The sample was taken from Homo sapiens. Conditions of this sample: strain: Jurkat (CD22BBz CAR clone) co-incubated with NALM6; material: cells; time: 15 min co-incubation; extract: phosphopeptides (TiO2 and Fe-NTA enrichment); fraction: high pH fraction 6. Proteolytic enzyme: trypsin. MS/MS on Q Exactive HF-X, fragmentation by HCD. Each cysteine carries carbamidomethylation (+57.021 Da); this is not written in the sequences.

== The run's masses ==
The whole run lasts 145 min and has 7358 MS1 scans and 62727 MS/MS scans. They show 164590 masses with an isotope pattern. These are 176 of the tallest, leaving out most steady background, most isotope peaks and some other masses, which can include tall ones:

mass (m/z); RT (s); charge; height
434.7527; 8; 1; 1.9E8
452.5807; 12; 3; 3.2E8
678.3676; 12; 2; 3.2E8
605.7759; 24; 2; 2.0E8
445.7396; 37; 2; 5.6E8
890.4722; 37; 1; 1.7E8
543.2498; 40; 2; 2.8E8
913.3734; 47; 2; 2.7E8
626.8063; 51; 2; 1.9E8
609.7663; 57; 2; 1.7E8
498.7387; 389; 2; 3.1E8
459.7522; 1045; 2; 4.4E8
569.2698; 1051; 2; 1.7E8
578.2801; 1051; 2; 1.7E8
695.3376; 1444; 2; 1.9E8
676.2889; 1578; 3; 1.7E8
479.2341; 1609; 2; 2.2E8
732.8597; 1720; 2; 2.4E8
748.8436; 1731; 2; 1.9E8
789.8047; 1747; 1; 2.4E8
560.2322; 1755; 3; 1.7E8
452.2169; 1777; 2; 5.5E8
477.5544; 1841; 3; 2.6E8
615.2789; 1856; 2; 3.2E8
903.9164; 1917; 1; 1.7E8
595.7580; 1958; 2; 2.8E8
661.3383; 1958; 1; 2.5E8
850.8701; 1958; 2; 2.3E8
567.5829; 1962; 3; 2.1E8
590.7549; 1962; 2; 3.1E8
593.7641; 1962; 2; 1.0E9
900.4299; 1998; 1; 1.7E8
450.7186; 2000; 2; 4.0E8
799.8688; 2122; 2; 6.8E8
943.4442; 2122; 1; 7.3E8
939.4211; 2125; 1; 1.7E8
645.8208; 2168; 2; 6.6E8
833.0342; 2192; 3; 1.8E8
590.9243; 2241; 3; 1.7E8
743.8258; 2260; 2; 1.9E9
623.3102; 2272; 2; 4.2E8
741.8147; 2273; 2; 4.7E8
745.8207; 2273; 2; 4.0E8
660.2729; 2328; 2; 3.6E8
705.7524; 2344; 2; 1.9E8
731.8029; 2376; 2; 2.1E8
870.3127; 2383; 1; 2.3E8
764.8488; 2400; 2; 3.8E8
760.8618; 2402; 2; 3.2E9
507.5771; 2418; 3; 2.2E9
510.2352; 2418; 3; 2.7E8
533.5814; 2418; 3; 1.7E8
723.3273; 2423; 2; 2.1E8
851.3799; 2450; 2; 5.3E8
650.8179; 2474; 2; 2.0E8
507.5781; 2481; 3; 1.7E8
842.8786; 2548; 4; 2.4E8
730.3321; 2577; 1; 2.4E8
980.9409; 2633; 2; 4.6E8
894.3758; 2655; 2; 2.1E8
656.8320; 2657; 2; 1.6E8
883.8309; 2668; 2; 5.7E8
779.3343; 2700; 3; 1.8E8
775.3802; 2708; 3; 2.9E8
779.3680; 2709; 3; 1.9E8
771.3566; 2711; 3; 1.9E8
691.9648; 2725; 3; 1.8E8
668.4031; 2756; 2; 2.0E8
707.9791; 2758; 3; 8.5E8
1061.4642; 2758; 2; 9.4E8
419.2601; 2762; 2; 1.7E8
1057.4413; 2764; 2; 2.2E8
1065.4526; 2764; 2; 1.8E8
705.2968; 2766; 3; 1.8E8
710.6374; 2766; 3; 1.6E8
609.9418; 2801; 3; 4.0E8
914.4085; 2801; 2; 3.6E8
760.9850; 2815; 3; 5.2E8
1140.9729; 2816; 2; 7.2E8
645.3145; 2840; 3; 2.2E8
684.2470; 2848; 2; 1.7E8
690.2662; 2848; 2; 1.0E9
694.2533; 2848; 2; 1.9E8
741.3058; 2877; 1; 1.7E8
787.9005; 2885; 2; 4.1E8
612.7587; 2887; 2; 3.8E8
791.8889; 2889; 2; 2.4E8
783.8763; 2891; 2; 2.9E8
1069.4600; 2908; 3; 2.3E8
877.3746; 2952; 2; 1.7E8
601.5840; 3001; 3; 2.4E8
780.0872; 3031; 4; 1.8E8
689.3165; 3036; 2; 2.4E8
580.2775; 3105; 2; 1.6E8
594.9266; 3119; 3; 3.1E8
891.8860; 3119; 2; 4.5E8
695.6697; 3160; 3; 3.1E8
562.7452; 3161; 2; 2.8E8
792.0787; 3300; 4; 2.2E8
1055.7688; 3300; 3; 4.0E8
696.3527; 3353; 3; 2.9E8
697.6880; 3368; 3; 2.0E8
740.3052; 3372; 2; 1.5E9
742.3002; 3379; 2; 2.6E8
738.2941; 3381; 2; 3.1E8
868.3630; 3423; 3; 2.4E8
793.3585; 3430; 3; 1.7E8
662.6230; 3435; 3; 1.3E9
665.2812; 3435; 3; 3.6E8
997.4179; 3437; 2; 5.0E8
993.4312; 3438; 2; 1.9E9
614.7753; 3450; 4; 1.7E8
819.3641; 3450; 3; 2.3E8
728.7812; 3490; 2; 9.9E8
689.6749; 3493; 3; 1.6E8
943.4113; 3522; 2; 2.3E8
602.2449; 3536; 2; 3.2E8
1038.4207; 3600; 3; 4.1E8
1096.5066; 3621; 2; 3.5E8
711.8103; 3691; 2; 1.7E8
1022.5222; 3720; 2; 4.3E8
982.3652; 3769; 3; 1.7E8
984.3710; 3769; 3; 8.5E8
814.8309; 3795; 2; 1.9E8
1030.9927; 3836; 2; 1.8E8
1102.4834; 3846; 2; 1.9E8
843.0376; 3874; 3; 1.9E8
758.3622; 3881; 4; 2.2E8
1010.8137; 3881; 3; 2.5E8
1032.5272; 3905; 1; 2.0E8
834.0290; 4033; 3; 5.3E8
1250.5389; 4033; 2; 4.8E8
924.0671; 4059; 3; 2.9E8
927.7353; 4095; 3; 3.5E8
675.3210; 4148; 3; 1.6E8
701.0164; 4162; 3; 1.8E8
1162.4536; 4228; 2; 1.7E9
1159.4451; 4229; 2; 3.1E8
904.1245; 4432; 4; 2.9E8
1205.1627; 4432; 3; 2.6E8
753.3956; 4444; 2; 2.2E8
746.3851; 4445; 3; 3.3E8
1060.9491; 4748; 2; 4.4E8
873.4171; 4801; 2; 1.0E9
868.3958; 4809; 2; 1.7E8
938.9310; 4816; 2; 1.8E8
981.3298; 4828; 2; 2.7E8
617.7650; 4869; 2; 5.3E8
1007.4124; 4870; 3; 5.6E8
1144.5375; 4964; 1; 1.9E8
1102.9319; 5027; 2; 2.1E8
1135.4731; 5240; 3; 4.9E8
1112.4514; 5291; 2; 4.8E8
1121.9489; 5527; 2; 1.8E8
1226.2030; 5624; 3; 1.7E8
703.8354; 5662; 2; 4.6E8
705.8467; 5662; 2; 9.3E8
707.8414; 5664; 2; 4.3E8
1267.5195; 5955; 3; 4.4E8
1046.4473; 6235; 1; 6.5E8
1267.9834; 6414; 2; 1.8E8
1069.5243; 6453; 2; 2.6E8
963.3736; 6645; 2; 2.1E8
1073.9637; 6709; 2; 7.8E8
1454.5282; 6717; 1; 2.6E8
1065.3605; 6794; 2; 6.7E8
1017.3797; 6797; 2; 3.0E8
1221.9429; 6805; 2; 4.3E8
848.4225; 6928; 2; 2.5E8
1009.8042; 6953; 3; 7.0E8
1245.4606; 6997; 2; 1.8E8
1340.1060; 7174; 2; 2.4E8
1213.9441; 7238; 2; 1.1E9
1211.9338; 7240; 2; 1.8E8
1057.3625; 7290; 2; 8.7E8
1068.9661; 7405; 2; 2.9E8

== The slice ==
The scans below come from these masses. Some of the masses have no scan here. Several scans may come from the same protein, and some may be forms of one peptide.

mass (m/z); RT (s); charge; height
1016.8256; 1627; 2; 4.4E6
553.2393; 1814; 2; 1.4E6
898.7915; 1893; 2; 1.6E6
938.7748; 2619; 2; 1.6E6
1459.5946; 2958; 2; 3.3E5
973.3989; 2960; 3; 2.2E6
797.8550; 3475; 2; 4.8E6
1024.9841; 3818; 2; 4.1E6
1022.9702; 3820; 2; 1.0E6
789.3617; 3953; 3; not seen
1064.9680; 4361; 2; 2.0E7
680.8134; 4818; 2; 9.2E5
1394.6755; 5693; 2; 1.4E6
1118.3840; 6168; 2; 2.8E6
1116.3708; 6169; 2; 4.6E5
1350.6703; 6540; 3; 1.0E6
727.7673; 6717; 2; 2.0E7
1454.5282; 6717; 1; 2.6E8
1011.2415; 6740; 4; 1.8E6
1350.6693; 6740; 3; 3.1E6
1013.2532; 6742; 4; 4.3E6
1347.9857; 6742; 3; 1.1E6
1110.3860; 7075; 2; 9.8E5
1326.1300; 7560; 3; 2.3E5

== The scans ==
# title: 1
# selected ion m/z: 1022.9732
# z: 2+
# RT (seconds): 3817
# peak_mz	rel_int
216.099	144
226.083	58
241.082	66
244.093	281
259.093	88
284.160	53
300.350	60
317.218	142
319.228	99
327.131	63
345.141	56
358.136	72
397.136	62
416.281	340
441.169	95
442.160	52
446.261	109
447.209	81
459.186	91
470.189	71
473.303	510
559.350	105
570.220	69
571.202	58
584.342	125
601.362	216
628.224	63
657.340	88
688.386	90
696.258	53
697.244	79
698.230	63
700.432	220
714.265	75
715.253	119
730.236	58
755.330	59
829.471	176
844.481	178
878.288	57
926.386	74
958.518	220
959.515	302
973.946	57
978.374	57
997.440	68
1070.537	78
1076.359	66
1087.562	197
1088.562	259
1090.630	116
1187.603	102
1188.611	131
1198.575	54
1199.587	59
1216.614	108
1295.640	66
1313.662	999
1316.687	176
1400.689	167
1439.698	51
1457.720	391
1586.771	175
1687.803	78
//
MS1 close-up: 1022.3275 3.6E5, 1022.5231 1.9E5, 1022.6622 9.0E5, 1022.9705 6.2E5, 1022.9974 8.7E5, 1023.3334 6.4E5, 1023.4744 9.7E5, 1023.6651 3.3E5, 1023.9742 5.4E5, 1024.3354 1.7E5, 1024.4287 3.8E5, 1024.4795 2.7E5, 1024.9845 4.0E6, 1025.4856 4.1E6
Likeliest peptide: NENTEGSPQEDGVELEGLK [confident, 99%]
From: DNA topoisomerase 2-alpha (TOP2A, P11388)
Peak assignments:
317.218,y3
446.261,y4
559.350,y5
688.386,y6
844.481,y8
959.515,y9
1088.562,y10
1216.614,y11
1313.662,y12
657.340,y12^2
1400.689,y13
1457.720,y14
1586.771,y15
1687.803,y16
244.093,b2
358.136,b3
459.186,b4
1070.537,y10-18
1198.575,y11-18
1199.587,y11-17
1295.640,y12-18
1439.698,y14-18
226.083,b2-18
441.169,b4-18
442.160,b4-17
570.220,b5-18
571.202,b5-17
628.224,b6-17
714.265,b7-18
715.253,b7-17
216.099,a2
327.131,ENT-18 internal
345.141,ENT internal
470.189,PQED internal

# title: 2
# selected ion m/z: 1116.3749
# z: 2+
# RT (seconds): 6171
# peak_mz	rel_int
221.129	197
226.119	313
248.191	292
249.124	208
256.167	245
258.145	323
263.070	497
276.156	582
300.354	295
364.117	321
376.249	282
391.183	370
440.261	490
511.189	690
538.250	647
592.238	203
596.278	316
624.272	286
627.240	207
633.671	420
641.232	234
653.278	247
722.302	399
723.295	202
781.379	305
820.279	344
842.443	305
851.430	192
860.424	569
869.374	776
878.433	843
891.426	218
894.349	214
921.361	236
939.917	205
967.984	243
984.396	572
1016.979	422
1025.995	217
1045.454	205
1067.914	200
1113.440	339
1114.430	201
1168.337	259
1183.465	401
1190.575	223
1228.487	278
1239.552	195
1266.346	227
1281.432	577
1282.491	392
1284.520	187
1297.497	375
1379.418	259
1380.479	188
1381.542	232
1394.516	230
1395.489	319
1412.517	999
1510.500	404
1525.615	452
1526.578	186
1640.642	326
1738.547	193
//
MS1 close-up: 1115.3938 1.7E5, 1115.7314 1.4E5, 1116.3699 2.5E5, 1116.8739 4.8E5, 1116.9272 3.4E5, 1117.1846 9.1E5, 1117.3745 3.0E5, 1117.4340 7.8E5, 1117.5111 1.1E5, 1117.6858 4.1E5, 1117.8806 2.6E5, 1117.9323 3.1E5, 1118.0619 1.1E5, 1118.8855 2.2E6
Likeliest peptide: FTM(+15.99)DLDS(+79.97)DEDFS(+79.97)DFDEK [confident, 99%]
From: DNA topoisomerase 2-alpha (TOP2A, P11388)
Peak assignments:
276.156,y2
391.183,y3
538.250,y4
653.278,y5
820.279,y6
249.124,b2
511.189,b4
624.272,b5
258.145,y2-18
722.302,y6-98
869.374,y7-98
984.396,y8-98
1113.440,y9-98
1510.500,y12-98
221.129,a2
596.278,a5
364.117,TM(+15.99)D internal

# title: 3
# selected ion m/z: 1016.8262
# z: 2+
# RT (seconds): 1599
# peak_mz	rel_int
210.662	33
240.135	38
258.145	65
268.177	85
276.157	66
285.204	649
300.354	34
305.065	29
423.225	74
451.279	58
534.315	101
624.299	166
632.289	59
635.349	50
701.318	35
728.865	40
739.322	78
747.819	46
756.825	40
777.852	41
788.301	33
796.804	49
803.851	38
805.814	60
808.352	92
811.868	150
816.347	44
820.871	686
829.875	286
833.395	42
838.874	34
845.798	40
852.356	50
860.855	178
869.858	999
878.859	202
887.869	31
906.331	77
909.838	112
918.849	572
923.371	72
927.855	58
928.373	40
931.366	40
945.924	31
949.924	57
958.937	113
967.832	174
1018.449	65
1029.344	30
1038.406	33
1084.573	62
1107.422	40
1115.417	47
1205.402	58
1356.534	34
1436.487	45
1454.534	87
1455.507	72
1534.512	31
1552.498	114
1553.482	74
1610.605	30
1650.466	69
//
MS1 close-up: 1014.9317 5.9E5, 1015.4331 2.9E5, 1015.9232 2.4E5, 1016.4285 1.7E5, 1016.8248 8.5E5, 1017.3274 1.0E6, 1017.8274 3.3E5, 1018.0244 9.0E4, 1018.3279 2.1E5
Likeliest peptide: RKPS(+79.97)T(+79.97)S(+79.97)DDS(+79.97)DSNFEK [confident, 98%]
From: DNA topoisomerase 2-alpha (TOP2A, P11388)
Peak assignments:
276.157,y2
423.225,y3
624.299,y5
739.322,y6
906.331,y7
285.204,b2
258.145,y2-18
808.352,y7-98
923.371,y8-98
1038.406,y9-98
1205.402,y10-98
1650.466,y13-98
268.177,b2-17
451.279,b4-98
632.289,b5-98
1029.344,b8-98
967.832,precursor-98^2

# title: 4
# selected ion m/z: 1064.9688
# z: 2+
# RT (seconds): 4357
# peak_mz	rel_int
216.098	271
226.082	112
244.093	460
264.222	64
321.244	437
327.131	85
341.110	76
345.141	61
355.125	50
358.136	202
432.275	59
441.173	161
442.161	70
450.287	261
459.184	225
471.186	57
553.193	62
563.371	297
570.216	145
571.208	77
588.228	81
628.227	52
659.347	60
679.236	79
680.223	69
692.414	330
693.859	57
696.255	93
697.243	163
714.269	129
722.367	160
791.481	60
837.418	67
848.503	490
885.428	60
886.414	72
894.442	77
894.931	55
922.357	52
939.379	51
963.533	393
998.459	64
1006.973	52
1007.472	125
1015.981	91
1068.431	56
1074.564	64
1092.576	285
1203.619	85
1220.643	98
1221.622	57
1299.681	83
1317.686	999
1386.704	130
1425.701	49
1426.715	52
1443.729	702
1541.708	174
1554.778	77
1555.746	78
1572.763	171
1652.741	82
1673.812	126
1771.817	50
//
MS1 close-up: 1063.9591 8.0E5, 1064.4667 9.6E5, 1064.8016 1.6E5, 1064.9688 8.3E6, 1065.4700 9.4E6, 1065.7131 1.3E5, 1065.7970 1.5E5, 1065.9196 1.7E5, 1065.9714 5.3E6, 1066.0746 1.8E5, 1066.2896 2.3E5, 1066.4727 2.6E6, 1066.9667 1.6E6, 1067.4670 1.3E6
Relative to scan 1, the neutral mass is about 83.99 Da heavier. Shared peaks include scan 1's b2, b3 and b4. Moved by the same mass: that scan's y14 to 1541.708.
Likeliest peptide: NENTEGS(+79.97)PQEDGVELEGLK(+4.03) [confident, 99%]
From: DNA topoisomerase 2-alpha (TOP2A, P11388)
Peak assignments:
264.222,y2
321.244,y3
450.287,y4
563.371,y5
692.414,y6
791.481,y7
848.503,y8
963.533,y9
1092.576,y10
1220.643,y11
1317.686,y12
659.347,y12^2
1541.708,y14
244.093,b2
358.136,b3
459.184,b4
588.228,b5
432.275,y4-18
1074.564,y10-18
1299.681,y12-18
1386.704,y13-98
693.859,y13-98^2
1443.729,y14-98
722.367,y14-98^2
1572.763,y15-98
1652.741,y15-18
1673.812,y16-98
837.418,y16-98^2
894.442,y17-98^2
226.082,b2-18
341.110,b3-17
441.173,b4-18
442.161,b4-17
570.216,b5-18
628.227,b6-17
714.269,b7-98
939.379,b9-98
1068.431,b10-98
216.098,a2
1015.981,precursor-98^2
327.131,ENT-18 internal
345.141,ENT internal

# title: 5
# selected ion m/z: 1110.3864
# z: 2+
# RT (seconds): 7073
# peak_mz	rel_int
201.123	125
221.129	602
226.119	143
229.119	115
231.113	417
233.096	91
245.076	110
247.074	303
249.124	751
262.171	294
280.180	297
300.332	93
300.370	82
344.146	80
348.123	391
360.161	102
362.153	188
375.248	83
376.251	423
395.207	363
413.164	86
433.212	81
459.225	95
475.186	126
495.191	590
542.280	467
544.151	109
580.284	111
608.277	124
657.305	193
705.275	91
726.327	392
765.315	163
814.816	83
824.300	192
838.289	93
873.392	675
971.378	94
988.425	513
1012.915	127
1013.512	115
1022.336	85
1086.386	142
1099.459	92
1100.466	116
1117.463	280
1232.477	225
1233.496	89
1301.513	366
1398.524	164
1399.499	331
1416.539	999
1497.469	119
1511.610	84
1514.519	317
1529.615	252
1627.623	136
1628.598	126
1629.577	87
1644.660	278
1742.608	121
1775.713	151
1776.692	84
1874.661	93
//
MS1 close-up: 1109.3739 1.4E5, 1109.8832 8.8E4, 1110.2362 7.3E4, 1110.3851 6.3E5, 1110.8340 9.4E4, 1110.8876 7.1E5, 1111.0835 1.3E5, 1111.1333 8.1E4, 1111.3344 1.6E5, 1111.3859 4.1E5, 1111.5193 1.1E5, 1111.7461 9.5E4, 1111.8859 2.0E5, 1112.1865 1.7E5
Likeliest peptide: FTMDLDS(+79.97)DEDFS(+79.97)DFDEK(+4.03) [confident, 99%]
From: DNA topoisomerase 2-alpha (TOP2A, P11388)
Peak assignments:
280.180,y2
395.207,y3
542.280,y4
657.305,y5
824.300,y6
971.378,y7
1086.386,y8
1497.469,y11
249.124,b2
495.191,b4
608.277,b5
262.171,y2-18
726.327,y6-98
873.392,y7-98
988.425,y8-98
1117.463,y9-98
1232.477,y10-98
1399.499,y11-98
1514.519,y12-98
1627.623,y13-98
1742.608,y14-98
231.113,b2-18
362.153,b3-18
221.129,a2
580.284,a5
201.123,DL-28 internal
229.119,DL internal
233.096,TM internal
245.076,DE internal
247.074,MD internal
344.146,DLD internal
348.123,TMD internal
360.161,MDL internal
475.186,MDLD internal

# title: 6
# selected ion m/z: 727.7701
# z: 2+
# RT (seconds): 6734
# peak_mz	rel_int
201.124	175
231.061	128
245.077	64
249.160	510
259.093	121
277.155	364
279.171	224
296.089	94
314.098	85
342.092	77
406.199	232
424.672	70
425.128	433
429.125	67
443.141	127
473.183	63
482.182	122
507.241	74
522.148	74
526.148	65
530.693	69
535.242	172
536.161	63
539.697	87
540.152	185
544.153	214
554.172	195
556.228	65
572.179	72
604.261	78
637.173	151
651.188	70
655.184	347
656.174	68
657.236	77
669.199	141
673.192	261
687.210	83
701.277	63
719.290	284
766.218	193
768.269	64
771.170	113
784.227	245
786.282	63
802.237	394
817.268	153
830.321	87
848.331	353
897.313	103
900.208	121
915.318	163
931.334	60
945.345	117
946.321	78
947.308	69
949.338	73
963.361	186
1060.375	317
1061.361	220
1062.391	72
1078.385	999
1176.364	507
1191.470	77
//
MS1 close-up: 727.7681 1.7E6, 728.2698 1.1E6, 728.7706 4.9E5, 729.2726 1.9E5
Likeliest peptide: YLEES(+79.97)DEDDLF [confident, 99%]
From: DNA topoisomerase 2-alpha (TOP2A, P11388)
Peak assignments:
279.171,y2
277.155,b2
406.199,b3
535.242,b4
817.268,b6
1176.364,b9
604.261,b5-98
719.290,b6-98
848.331,b7-98
963.361,b8-98
1078.385,b9-98
1191.470,b10-98
249.160,a2

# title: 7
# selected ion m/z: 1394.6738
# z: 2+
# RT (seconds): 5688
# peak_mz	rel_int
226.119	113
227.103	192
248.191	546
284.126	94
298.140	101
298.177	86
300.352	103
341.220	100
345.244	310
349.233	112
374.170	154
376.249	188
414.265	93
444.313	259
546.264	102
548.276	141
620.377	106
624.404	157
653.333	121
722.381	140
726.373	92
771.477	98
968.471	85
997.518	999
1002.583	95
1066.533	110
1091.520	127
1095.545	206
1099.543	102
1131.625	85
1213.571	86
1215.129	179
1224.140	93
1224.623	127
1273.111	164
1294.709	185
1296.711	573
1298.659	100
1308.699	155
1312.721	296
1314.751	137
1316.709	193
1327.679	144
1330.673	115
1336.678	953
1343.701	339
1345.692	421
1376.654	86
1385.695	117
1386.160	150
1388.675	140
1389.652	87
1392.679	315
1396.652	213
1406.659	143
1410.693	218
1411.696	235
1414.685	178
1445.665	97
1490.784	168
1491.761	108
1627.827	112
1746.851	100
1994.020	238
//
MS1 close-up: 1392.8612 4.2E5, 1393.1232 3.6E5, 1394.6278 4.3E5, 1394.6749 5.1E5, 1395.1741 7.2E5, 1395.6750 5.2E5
Likeliest peptide: GSVPLSSS(+79.97)PPATHFPDETEITNPVPK(+4.03) [possible, 60%]; alternatively GSVPLS(+79.97)SSPPATHFPDETEITNPVPK(+4.03) [unlikely, 20%]; alternatively GSVPLSS(+79.97)SPPATHFPDETEITNPVPK(+4.03) [unlikely, 10%]
Too few site-determining ions to place the modification firmly.
From: DNA topoisomerase 2-alpha (TOP2A, P11388)
Peak assignments, assuming the first:
248.191,y2
444.313,y4
1002.583,y9
1131.625,y10
1343.701,y12
1490.784,y13
1627.827,y14
1994.020,y18
997.518,y18^2
1273.111,y23^2
1445.665,b14
1224.140,y23-98^2
226.119,b3-18
1345.692,precursor-98^2
1386.160,precursor-17^2
298.177,PLS internal

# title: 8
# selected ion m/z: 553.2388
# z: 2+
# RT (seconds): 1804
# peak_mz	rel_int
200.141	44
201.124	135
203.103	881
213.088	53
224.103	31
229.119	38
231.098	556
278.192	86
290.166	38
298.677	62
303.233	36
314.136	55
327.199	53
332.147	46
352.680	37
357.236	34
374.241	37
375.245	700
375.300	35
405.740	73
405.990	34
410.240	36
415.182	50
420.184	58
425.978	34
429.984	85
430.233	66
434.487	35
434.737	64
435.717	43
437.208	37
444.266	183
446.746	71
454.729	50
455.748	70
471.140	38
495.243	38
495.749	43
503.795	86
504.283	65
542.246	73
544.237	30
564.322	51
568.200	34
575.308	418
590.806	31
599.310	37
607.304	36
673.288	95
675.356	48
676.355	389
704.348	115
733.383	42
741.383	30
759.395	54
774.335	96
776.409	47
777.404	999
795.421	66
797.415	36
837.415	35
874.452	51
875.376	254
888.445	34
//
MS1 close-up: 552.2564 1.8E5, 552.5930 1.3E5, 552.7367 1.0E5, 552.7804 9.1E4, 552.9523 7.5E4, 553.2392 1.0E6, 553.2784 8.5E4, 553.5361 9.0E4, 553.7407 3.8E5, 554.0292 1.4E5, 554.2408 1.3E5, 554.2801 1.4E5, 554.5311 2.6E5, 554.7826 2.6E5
Likeliest peptide: TETTMS(+79.97)PPR(+6.02) [confident, 99%]
From: Zinc finger protein 646 (ZNF646, O15015)
Peak assignments:
278.192,y2
375.245,y3
542.246,y4
673.288,y5
774.335,y6
875.376,y7
231.098,b2
332.147,b3
357.236,y3-18
444.266,y4-98
575.308,y5-98
676.355,y6-98
777.404,y7-98
213.088,b2-18
314.136,b3-18
415.182,b4-18
203.103,a2
544.237,precursor-18^2

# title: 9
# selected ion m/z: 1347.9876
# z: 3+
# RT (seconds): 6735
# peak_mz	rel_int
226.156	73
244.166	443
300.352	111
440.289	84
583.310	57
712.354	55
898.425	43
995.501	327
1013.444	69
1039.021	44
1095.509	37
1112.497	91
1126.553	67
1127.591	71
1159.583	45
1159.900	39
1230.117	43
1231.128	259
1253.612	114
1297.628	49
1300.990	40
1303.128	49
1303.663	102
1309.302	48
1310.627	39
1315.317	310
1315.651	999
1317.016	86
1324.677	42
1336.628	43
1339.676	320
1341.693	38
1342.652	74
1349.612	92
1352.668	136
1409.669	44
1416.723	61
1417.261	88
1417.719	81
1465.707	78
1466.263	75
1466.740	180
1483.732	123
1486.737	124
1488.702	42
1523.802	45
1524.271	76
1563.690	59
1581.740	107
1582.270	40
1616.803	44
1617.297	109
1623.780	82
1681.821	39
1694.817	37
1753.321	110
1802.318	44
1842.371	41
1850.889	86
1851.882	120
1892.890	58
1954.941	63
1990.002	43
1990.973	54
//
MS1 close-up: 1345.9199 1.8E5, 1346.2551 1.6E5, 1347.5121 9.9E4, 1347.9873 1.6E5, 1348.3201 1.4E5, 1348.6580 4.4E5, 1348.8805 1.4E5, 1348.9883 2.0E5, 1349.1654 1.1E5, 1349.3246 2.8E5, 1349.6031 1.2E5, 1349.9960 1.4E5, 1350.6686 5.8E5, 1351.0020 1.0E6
Likeliest peptide: S(+79.97)VVSDLEADDVKGSVPLSSSPPATHFPDETEITNPVPK [possible, 50%]; alternatively SVVS(+79.97)DLEADDVKGSVPLSSSPPATHFPDETEITNPVPK [possible, 40%]
Too few site-determining ions to place the modification firmly.
From: DNA topoisomerase 2-alpha (TOP2A, P11388)
Peak assignments, assuming the first:
244.166,y2
440.289,y4
1127.591,y10
1339.676,y12
1486.737,y13
1623.780,y14
1990.002,y18
995.501,y18^2
1039.021,y19^2
1231.128,y23^2
1352.668,y26^2
1416.723,y27^2
1466.263,y28^2
1523.802,y29^2
1616.803,y31^2
226.156,y2-18
1315.651,y25-17^2
583.310,b6-98
712.354,b7-98
898.425,b9-98
1013.444,b10-98
1112.497,b11-98
1297.628,b13-98
1483.732,b15-98
1563.690,b15-18
1954.941,b20-98
1303.128,b26-98^2
1850.889,b36-98^2
1315.317,precursor-98^3
1617.297,y31^2 M+1

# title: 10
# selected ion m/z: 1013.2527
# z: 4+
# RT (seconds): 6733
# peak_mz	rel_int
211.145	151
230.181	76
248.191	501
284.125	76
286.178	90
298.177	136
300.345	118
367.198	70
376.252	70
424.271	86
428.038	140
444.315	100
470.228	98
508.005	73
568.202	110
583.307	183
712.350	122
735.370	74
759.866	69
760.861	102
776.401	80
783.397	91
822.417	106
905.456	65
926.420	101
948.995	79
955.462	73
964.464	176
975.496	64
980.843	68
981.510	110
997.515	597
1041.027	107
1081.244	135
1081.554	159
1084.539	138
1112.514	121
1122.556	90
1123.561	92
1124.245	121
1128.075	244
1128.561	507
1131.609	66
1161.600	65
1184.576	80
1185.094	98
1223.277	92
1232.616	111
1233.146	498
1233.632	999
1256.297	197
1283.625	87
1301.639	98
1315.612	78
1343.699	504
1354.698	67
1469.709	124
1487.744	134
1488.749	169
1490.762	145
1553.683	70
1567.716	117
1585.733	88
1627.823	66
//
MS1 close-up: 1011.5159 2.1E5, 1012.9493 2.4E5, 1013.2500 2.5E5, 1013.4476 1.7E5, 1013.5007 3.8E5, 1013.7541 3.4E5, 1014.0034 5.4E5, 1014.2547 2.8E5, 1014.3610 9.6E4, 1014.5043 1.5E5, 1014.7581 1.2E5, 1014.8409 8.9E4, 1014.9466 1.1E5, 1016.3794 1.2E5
Likeliest peptide: SVVS(+79.97)DLEADDVK(+4.03)GSVPLSSSPPATHFPDETEITNPVPK(+4.03) [likely, 75%]; alternatively S(+79.97)VVSDLEADDVK(+4.03)GSVPLSSSPPATHFPDETEITNPVPK(+4.03) [unlikely, 20%]
Too few site-determining ions to place the modification firmly.
From: DNA topoisomerase 2-alpha (TOP2A, P11388)
Peak assignments, assuming the first:
248.191,y2
444.315,y4
1131.609,y10
1343.699,y12
1490.762,y13
1627.823,y14
948.995,y17^2
997.515,y18^2
1041.027,y19^2
1084.539,y20^2
1128.075,y21^2
1233.146,y23^2
822.417,y23^3
1354.698,y26^2
1161.600,y33^3
286.178,b3
568.202,b5
1585.733,b15
230.181,y2-18
470.228,b5-98
583.307,b6-98
712.350,b7-98
783.397,b8-98
1112.514,b11-98
1301.639,b13-98
1487.744,b15-98
1567.716,b15-18
211.145,PL internal
298.177,PLS internal
367.198,PPAT internal
376.252,VK(+4.03)GS internal
1488.749,b15-98 M+1

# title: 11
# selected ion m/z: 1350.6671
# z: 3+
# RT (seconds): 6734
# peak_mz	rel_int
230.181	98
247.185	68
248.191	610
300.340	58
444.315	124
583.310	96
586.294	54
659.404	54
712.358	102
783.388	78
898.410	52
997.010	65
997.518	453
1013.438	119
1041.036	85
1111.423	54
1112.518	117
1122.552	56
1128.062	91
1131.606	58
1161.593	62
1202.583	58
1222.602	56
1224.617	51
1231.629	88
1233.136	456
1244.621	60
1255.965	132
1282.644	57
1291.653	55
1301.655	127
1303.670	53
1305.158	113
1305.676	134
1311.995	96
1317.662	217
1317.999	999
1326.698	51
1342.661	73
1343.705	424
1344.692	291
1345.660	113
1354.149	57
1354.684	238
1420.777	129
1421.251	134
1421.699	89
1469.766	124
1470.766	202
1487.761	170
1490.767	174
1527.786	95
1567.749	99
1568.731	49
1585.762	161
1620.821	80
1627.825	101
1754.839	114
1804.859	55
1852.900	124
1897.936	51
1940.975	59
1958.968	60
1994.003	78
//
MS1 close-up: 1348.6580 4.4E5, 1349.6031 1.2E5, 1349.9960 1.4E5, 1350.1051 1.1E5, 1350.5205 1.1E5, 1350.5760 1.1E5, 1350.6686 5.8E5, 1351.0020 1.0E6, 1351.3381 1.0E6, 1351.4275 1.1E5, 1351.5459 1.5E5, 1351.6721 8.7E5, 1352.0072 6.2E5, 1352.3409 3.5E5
Likeliest peptide: S(+79.97)VVSDLEADDVK(+4.03)GSVPLSSSPPATHFPDETEITNPVPK(+4.03) [possible, 60%]; alternatively SVVS(+79.97)DLEADDVK(+4.03)GSVPLSSSPPATHFPDETEITNPVPK(+4.03) [unlikely, 35%]
Too few site-determining ions to place the modification firmly.
From: DNA topoisomerase 2-alpha (TOP2A, P11388)
Peak assignments, assuming the first:
248.191,y2
444.315,y4
659.404,y6
1131.606,y10
1343.705,y12
1490.767,y13
1627.825,y14
1994.003,y18
997.518,y18^2
1041.036,y19^2
1128.062,y21^2
1233.136,y23^2
1282.644,y24^2
1354.684,y26^2
1420.777,y27^2
1527.786,y29^2
1620.821,y31^2
1111.423,b10
1354.149,b26^2
230.181,y2-18
1326.698,y12-17
1224.617,y23-17^2
1317.662,y25-17^2
1345.660,y26-18^2
583.310,b6-98
712.358,b7-98
783.388,b8-98
898.410,b9-98
1013.438,b10-98
1112.518,b11-98
1244.621,b12-98
1301.655,b13-98
1487.761,b15-98
1567.749,b15-18
1568.731,b15-17
1958.968,b20-98
1231.629,b25-98^2
1305.158,b26-98^2
1754.839,b34-98^2
1852.900,b36-98^2
1317.999,precursor-98^3

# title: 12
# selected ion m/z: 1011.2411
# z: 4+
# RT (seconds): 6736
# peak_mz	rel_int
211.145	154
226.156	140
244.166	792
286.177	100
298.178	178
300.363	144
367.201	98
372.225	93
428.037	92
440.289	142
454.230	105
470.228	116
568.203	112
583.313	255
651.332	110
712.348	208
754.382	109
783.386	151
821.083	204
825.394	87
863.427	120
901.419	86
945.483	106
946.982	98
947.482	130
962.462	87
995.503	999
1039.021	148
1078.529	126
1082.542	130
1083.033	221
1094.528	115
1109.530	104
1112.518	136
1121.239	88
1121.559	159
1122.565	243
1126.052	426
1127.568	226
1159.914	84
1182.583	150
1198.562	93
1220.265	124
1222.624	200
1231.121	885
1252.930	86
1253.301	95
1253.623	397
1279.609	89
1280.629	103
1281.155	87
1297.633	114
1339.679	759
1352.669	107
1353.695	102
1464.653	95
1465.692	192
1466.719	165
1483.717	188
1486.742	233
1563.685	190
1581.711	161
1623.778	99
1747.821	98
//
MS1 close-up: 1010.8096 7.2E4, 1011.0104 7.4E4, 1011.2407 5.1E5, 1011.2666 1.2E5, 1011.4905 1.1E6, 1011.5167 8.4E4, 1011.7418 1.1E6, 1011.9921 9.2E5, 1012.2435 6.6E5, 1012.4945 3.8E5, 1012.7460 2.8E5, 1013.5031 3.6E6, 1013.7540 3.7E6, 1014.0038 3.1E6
Likeliest peptide: SVVS(+79.97)DLEADDVKGSVPLSSSPPATHFPDETEITNPVPK [probable, 85%]; alternatively S(+79.97)VVSDLEADDVKGSVPLSSSPPATHFPDETEITNPVPK [unlikely, 15%]
Too few site-determining ions to place the modification firmly.
From: DNA topoisomerase 2-alpha (TOP2A, P11388)
Peak assignments, assuming the first:
244.166,y2
440.289,y4
1339.679,y12
1486.742,y13
946.982,y17^2
995.503,y18^2
1039.021,y19^2
1082.542,y20^2
1126.052,y21^2
1182.583,y22^2
1231.121,y23^2
821.083,y23^3
1352.669,y26^2
1252.930,y35^3
286.177,b3
568.203,b5
1581.711,b15
226.156,y2-18
470.228,b5-98
583.313,b6-98
712.348,b7-98
783.386,b8-98
1112.518,b11-98
1297.633,b13-98
1483.717,b15-98
1563.685,b15-18
211.145,PL internal
298.178,PLS internal
367.201,PPAT internal
372.225,VKGS internal
651.332,PPATHF internal
947.482,y17^2 M+1

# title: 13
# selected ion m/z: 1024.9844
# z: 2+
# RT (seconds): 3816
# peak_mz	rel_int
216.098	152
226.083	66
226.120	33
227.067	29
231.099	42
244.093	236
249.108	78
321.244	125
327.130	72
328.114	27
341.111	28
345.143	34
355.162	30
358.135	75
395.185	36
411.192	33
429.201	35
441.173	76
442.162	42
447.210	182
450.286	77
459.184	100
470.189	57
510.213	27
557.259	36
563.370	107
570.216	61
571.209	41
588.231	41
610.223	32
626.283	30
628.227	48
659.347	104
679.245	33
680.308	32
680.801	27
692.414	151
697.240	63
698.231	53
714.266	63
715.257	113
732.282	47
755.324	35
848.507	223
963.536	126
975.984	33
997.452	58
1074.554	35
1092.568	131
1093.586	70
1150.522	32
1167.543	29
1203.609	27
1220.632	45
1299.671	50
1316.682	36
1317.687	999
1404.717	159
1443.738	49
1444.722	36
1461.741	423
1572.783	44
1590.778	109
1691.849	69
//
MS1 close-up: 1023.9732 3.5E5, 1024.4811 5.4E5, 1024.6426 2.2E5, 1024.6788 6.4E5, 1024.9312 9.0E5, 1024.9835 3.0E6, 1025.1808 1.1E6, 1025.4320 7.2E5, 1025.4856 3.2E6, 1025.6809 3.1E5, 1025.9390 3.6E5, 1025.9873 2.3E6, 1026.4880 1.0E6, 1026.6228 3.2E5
Relative to scan 1, the neutral mass is about 4.02 Da heavier. Recurring here: scan 1's b2, b3 and b4. Shifted by that mass: that scan's y3 to 321.244, y4 to 450.286, y5 to 563.370, y6 to 692.414, y8 to 848.507.
Likeliest peptide: NENTEGSPQEDGVELEGLK(+4.03) [confident, 99%]
From: DNA topoisomerase 2-alpha (TOP2A, P11388)
Peak assignments:
321.244,y3
450.286,y4
563.370,y5
692.414,y6
848.507,y8
963.536,y9
1092.568,y10
1220.632,y11
1317.687,y12
659.347,y12^2
1404.717,y13
1461.741,y14
1590.778,y15
244.093,b2
358.135,b3
459.184,b4
588.231,b5
732.282,b7
1074.554,y10-18
1203.609,y11-17
1299.671,y12-18
1443.738,y14-18
1444.722,y14-17
1572.783,y15-18
226.083,b2-18
227.067,b2-17
341.111,b3-17
441.173,b4-18
442.162,b4-17
570.216,b5-18
628.227,b6-17
714.266,b7-18
715.257,b7-17
216.098,a2
226.120,PQ internal
231.099,TE internal
327.130,ENT-18 internal
345.143,ENT internal
355.162,PQE internal
429.201,ELEG internal
470.189,PQED internal
626.283,PQEDGV internal

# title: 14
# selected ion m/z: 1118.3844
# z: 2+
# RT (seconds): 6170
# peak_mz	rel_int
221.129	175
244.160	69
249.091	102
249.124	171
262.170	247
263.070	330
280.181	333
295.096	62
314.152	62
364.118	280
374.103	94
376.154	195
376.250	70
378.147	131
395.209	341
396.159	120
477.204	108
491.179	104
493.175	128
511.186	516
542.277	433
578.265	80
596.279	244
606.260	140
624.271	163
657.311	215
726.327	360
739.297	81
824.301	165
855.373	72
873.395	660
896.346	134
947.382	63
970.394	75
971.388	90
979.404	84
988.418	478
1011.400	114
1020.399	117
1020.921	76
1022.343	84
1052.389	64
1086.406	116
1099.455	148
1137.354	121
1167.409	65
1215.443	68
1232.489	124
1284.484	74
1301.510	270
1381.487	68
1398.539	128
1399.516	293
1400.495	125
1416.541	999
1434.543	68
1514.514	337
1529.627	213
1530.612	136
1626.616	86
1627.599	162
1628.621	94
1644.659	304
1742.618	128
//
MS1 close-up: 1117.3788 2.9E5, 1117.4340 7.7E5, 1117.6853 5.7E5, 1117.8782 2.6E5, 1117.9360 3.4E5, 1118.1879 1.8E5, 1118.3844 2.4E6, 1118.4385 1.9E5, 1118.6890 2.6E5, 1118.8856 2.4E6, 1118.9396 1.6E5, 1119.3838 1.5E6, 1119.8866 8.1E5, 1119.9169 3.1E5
Relative to scan 2, the neutral mass is about 4.02 Da heavier. Recurring here: scan 2's b2, b4 and b5. Moved by the same mass: that scan's y2 to 280.181, y3 to 395.209, y4 to 542.277, y6 to 824.301.
Likeliest peptide: FTM(+15.99)DLDS(+79.97)DEDFS(+79.97)DFDEK(+4.03) [confident, 99%]
From: DNA topoisomerase 2-alpha (TOP2A, P11388)
Peak assignments:
280.181,y2
395.209,y3
542.277,y4
824.301,y6
1086.406,y8
1215.443,y9
249.124,b2
396.159,b3
511.186,b4
624.271,b5
739.297,b6
262.170,y2-18
726.327,y6-98
873.395,y7-98
988.418,y8-98
1232.489,y10-98
1514.514,y12-98
1627.599,y13-98
1742.618,y14-98
378.147,b3-18
493.175,b4-18
606.260,b5-18
1052.389,b9-98
1167.409,b10-98
221.129,a2
596.279,a5
249.091,TM(+15.99) internal
263.070,M(+15.99)D internal
364.118,TM(+15.99)D internal
376.154,M(+15.99)DL internal
477.204,TM(+15.99)DL internal
491.179,M(+15.99)DLD internal

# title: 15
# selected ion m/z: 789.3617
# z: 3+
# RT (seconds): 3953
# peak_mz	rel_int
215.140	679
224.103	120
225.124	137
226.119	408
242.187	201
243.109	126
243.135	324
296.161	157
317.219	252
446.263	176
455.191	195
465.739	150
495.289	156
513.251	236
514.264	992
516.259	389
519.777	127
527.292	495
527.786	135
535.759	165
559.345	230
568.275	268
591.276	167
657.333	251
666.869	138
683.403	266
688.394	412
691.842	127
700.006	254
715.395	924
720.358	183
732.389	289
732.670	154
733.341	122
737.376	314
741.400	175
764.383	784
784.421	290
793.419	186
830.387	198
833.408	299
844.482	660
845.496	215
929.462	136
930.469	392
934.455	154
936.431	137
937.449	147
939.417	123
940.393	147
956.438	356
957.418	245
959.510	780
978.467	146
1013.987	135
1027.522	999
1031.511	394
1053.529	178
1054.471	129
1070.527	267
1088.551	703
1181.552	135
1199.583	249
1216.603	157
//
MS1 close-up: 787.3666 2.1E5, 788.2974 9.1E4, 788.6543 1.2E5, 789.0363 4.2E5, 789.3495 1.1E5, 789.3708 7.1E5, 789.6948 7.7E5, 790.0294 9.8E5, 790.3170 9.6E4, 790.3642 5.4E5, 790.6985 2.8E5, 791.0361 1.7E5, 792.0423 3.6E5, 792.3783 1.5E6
Compared with scan 1, this peptide measures about 321.13 Da heavier. Recurring here: that scan's y4, y5, y6, y8, y9, y10, y11 and y12^2.
Likeliest peptide: IKNENTEGS(+79.97)PQEDGVELEGLK [probable, 90%]; alternatively IKNENT(+79.97)EGSPQEDGVELEGLK [unlikely, 5%]
Too few site-determining ions to place the modification firmly.
From: DNA topoisomerase 2-alpha (TOP2A, P11388)
Peak assignments, assuming the first:
317.219,y3
446.263,y4
559.345,y5
688.394,y6
844.482,y8
959.510,y9
1088.551,y10
1216.603,y11
657.333,y12^2
242.187,b2
1070.527,y10-18
1199.583,y11-17
691.842,y13-98^2
720.358,y14-98^2

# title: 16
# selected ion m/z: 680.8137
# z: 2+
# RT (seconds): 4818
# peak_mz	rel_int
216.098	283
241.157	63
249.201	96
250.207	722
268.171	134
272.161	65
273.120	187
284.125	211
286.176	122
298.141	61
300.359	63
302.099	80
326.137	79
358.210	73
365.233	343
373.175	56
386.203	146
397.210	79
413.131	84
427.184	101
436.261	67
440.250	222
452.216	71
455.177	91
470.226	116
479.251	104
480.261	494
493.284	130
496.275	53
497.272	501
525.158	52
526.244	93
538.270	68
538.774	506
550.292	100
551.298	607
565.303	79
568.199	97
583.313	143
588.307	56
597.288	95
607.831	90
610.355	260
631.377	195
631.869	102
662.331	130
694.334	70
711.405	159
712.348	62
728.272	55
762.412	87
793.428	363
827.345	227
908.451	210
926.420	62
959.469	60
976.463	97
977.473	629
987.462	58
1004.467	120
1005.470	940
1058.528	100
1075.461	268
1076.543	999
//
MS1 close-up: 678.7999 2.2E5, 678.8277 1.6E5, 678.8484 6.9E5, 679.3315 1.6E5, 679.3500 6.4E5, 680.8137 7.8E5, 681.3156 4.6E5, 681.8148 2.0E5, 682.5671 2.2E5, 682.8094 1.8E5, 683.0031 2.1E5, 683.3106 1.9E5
Likeliest peptide: SVVS(+79.97)DLEADDVK(+4.03) [confident, 99%]
From: DNA topoisomerase 2-alpha (TOP2A, P11388)
Peak assignments:
250.207,y2
365.233,y3
480.261,y4
551.298,y5
793.428,y7
908.451,y8
286.176,b3
568.199,b5
662.331,y6-18
977.473,y9-98
1076.543,y10-98
538.774,y10-98^2
588.307,y11-98^2
470.226,b5-98
583.313,b6-98
712.348,b7-98
302.099,ADD internal
525.158,S(+79.97)DLE internal

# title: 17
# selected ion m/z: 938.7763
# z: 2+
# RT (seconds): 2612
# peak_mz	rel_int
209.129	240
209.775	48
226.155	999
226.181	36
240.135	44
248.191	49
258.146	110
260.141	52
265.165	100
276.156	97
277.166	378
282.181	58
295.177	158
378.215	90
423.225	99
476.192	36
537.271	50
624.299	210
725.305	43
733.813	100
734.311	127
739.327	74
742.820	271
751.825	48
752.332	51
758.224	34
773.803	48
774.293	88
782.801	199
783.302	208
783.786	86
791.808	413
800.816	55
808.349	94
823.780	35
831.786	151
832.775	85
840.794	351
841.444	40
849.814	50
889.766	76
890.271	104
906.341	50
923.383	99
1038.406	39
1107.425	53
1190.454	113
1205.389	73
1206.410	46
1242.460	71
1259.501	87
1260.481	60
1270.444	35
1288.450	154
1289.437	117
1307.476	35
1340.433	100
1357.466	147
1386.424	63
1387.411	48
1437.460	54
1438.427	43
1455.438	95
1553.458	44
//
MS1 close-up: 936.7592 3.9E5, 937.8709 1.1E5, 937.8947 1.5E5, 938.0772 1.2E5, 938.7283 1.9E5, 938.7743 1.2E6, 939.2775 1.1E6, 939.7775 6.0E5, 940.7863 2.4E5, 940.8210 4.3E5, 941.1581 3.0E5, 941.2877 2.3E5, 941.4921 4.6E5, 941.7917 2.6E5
Compared with scan 3, the neutral mass is about 156.10 Da lighter. The peaks in common include scan 3's y2, y3, y5 and y6.
Likeliest peptide: KPS(+79.97)T(+79.97)S(+79.97)DDS(+79.97)DSNFEK [probable, 85%]
From: DNA topoisomerase 2-alpha (TOP2A, P11388)
Peak assignments:
276.156,y2
423.225,y3
537.271,y4
624.299,y5
739.327,y6
226.155,b2
258.146,y2-18
808.349,y7-98
923.383,y8-98
1038.406,y9-98
1386.424,y11-98
209.129,b2-17
295.177,b3-98
476.192,b4-98
758.224,b6-98

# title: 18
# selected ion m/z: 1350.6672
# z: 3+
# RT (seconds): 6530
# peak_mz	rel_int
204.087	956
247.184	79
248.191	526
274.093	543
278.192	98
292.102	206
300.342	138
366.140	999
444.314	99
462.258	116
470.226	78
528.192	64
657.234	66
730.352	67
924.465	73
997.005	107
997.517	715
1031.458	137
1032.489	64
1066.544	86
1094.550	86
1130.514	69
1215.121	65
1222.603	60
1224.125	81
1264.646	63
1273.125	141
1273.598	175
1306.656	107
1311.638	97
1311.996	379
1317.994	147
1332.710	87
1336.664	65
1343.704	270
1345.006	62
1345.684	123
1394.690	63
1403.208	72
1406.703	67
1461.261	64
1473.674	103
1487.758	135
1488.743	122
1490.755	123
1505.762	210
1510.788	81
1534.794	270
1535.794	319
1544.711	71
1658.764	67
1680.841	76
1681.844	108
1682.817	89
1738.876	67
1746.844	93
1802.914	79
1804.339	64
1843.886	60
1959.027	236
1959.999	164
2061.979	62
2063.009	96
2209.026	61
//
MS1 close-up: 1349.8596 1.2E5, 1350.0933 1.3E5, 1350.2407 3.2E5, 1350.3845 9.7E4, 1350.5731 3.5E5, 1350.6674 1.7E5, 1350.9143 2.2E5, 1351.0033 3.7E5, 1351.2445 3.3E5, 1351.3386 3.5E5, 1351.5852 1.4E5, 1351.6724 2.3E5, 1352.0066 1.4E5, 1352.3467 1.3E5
Likeliest peptide: SVVSDLEADDVK(+4.03)GSVPLSSS(+79.97)PPATHFPDETEITNPVPK(+4.03) [possible, 60%]; alternatively SVVSDLEADDVK(+4.03)GSVPLS(+79.97)SSPPATHFPDETEITNPVPK(+4.03) [unlikely, 15%]; alternatively SVVSDLEADDVK(+4.03)GSVPLSS(+79.97)SPPATHFPDETEITNPVPK(+4.03) [unlikely, 15%]
Too few site-determining ions to place the modification firmly.
From: DNA topoisomerase 2-alpha (TOP2A, P11388)
Peak assignments, assuming the first:
248.191,y2
444.314,y4
1343.704,y12
1490.755,y13
997.517,y18^2
1273.125,y23^2
1394.690,y26^2
730.352,b7
1031.458,b10
1130.514,b11
1406.703,b14
1505.762,b15
1802.914,b18
1746.844,b33^2
2063.009,y19-98
1224.125,y23-98^2
1345.684,y26-98^2
1461.261,y28-98^2
470.226,b5-18
1487.758,b15-18
1488.743,b15-17
1843.886,b35-17^2
1317.994,precursor-98^3
1345.006,precursor-17^3

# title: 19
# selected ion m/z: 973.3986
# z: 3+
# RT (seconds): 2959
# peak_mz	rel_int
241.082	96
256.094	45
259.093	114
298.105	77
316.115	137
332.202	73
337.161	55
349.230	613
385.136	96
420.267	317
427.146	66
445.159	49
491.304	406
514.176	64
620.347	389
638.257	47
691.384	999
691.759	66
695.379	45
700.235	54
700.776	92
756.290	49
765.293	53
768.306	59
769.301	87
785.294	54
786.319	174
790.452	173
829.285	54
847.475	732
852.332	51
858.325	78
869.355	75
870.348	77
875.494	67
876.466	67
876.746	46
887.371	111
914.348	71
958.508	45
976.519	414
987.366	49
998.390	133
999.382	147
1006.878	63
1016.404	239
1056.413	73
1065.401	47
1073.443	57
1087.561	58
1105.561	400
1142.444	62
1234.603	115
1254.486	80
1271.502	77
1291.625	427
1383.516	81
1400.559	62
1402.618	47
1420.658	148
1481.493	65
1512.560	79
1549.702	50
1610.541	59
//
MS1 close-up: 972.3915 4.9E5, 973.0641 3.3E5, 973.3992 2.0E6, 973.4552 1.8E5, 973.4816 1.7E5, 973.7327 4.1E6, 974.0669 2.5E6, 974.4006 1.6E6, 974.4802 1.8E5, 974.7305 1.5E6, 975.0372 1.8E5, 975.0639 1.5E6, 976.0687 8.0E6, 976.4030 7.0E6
Likeliest peptide: QAHSSSGMTEGS(+79.97)EEEGEEEGVAEAAPAR(+6.02) [confident, 99%]
From: Zinc finger protein 646 (ZNF646, O15015)
Peak assignments:
349.230,y3
420.267,y4
491.304,y5
620.347,y6
691.384,y7
790.452,y8
847.475,y9
976.519,y10
1105.561,y11
1234.603,y12
1291.625,y13
1420.658,y14
1549.702,y15
337.161,b3
786.319,b8
887.371,b9
1016.404,b10
1073.443,b11
332.202,y3-17
958.508,y10-18
638.257,b7-17
768.306,b8-18
769.301,b8-17
869.355,b9-18
870.348,b9-17
999.382,b10-17
1056.413,b11-17
1271.502,b13-98
1481.493,b14-17
700.776,b14-98^2
1610.541,b15-17
765.293,b15-98^2
858.325,b17-98^2
987.366,b19-98^2
241.082,EE-18 internal
259.093,EE internal
298.105,EEG-18 internal
316.115,EEG internal
445.159,EEEG internal

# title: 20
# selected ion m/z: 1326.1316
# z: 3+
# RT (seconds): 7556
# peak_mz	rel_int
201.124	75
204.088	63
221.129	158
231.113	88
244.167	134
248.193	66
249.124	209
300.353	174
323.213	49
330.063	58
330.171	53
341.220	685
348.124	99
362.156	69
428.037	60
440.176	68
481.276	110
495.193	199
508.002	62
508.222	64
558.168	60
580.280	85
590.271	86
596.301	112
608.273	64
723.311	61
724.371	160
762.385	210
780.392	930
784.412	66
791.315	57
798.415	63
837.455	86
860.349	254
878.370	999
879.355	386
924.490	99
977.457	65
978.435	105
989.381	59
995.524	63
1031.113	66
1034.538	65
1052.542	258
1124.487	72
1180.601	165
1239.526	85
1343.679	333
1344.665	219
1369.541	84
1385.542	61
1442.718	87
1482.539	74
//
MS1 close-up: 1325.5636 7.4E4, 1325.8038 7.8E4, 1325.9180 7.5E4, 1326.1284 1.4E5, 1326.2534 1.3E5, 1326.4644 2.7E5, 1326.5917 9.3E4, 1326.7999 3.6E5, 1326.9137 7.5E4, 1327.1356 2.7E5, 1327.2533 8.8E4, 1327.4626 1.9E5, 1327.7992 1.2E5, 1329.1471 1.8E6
Against scan 5, this peptide measures about 1756.61 Da heavier. Recurring here: that scan's b2, b4 and b5.
Likeliest peptide: FTMDLDS(+79.97)DEDFS(+79.97)DFDEKT(+79.97)DDEDFVPSDAS(+79.97)PPK [likely, 65%]
From: DNA topoisomerase 2-alpha (TOP2A, P11388), if the peptide is right
Peak assignments:
244.167,y2
341.220,y3
508.222,y4
878.370,y8
1124.487,y10
1239.526,y11
249.124,b2
495.193,b4
608.273,b5
723.311,b6
481.276,y5-98
596.301,y6-98
780.392,y8-98
860.349,y8-18
791.315,y14-17^2
231.113,b2-18
362.156,b3-18
590.271,b5-18
221.129,a2
580.280,a5
348.124,TMD internal

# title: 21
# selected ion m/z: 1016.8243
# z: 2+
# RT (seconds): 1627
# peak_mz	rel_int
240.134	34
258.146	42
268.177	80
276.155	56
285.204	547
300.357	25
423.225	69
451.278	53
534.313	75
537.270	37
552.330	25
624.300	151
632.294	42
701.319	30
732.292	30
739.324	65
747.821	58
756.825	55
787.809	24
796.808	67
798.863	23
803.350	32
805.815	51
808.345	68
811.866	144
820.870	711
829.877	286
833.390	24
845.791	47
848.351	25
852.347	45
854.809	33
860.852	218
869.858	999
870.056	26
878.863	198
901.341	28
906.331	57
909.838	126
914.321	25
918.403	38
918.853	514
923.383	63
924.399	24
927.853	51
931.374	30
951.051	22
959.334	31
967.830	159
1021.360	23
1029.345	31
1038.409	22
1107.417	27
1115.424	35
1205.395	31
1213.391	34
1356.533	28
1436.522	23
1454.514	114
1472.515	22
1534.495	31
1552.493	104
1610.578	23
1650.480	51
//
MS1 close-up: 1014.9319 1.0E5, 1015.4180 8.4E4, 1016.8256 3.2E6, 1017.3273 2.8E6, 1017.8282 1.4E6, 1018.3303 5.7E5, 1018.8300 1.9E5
Same precursor as scan 3 and at about the same time. Shared peaks include scan 3's b2, y2, y3, y5, y6 and y7.
Likeliest peptide: RKPS(+79.97)T(+79.97)S(+79.97)DDS(+79.97)DSNFEK [confident, 98%]
From: DNA topoisomerase 2-alpha (TOP2A, P11388)
Peak assignments:
276.155,y2
423.225,y3
537.270,y4
624.300,y5
739.324,y6
906.331,y7
1021.360,y8
285.204,b2
258.146,y2-18
808.345,y7-98
923.383,y8-98
1038.409,y9-98
1205.395,y10-98
1650.480,y13-98
268.177,b2-17
451.278,b4-98
632.294,b5-98
914.321,b7-98
1029.345,b8-98
967.830,precursor-98^2

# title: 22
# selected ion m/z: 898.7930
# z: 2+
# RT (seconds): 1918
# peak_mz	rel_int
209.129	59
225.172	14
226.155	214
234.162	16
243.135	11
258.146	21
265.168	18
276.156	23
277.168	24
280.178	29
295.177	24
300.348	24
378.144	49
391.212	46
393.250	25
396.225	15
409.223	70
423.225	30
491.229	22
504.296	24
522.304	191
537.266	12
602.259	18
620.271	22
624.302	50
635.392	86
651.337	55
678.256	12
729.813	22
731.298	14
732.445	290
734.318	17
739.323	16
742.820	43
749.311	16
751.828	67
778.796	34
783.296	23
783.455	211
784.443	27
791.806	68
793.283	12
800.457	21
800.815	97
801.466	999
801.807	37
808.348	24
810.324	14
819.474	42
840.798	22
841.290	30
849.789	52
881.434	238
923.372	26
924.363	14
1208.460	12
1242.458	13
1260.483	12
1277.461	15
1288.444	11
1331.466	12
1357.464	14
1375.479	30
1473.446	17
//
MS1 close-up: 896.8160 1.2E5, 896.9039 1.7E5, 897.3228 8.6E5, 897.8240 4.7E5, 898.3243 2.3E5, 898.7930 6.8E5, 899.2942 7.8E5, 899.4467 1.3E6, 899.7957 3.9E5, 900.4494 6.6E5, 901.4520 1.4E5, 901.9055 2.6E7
Relative to scan 17, the neutral mass is about 79.97 Da lighter. Shared peaks include that scan's b2, y2, y3, y4, y5 and y6.
Likeliest peptide: KPS(+79.97)TS(+79.97)DDS(+79.97)DSNFEK [likely, 75%]; alternatively KPST(+79.97)S(+79.97)DDS(+79.97)DSNFEK [unlikely, 20%]
Too few site-determining ions to place the modification firmly.
From: DNA topoisomerase 2-alpha (TOP2A, P11388)
Peak assignments, assuming the first:
276.156,y2
423.225,y3
537.266,y4
624.302,y5
739.323,y6
226.155,b2
258.146,y2-18
808.348,y7-98
923.372,y8-98
1473.446,y12-98
209.129,b2-17
295.177,b3-98
396.225,b4-98
678.256,b6-98
793.283,b7-98

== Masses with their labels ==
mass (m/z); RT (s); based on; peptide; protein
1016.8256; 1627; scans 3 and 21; RKPS(+79.97)T(+79.97)S(+79.97)DDS(+79.97)DSNFEK; TOP2A
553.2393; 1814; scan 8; TETTMS(+79.97)PPR(+6.02); ZNF646
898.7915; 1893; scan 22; KPS(+79.97)TS(+79.97)DDS(+79.97)DSNFEK (site uncertain); TOP2A
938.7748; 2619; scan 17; KPS(+79.97)T(+79.97)S(+79.97)DDS(+79.97)DSNFEK; TOP2A
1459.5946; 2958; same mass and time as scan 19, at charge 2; QAHSSSGMTEGS(+79.97)EEEGEEEGVAEAAPAR(+6.02); ZNF646
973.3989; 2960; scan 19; QAHSSSGMTEGS(+79.97)EEEGEEEGVAEAAPAR(+6.02); ZNF646
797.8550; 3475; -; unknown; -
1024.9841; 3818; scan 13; NENTEGSPQEDGVELEGLK(+4.03); TOP2A
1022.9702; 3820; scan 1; NENTEGSPQEDGVELEGLK; TOP2A
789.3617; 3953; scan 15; IKNENTEGS(+79.97)PQEDGVELEGLK (site uncertain); TOP2A
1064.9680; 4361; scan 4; NENTEGS(+79.97)PQEDGVELEGLK(+4.03); TOP2A
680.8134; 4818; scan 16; SVVS(+79.97)DLEADDVK(+4.03); TOP2A
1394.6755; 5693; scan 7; GSVPLSSS(+79.97)PPATHFPDETEITNPVPK(+4.03) (site uncertain); TOP2A
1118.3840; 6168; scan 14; FTM(+15.99)DLDS(+79.97)DEDFS(+79.97)DFDEK(+4.03); TOP2A
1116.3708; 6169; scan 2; FTM(+15.99)DLDS(+79.97)DEDFS(+79.97)DFDEK; TOP2A
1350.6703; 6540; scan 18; SVVSDLEADDVK(+4.03)GSVPLSSS(+79.97)PPATHFPDETEITNPVPK(+4.03) (site uncertain); TOP2A
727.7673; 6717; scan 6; YLEES(+79.97)DEDDLF; TOP2A
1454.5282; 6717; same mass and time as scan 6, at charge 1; YLEES(+79.97)DEDDLF; TOP2A
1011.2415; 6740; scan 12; SVVS(+79.97)DLEADDVKGSVPLSSSPPATHFPDETEITNPVPK (site uncertain); TOP2A
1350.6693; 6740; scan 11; S(+79.97)VVSDLEADDVK(+4.03)GSVPLSSSPPATHFPDETEITNPVPK(+4.03) (site uncertain); TOP2A
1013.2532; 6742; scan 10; SVVS(+79.97)DLEADDVK(+4.03)GSVPLSSSPPATHFPDETEITNPVPK(+4.03) (site uncertain); TOP2A
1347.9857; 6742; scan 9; S(+79.97)VVSDLEADDVKGSVPLSSSPPATHFPDETEITNPVPK (site uncertain); TOP2A
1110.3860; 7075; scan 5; FTMDLDS(+79.97)DEDFS(+79.97)DFDEK(+4.03); TOP2A
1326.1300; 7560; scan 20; FTMDLDS(+79.97)DEDFS(+79.97)DFDEKT(+79.97)DDEDFVPSDAS(+79.97)PPK (uncertain); TOP2A, if the peptide is right

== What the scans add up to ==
- Scans 1, 2, 3, 4, 5, 6, 7, 9, 10, 11, 12, 13, 14, 15, 16, 17, 18, 21 and 22: 9 peptides of DNA topoisomerase 2-alpha (TOP2A, P11388). These scans cover residues 1239-1259, 1326-1342, 1374-1411, 1466-1480 and 1521-1531 of its 1531 residues. Scan 20 may belong here too.
- Scans 8 and 19: 2 peptides of Zinc finger protein 646 (ZNF646, O15015). These scans cover residues 607-615 and 902-929 of its 1832 residues.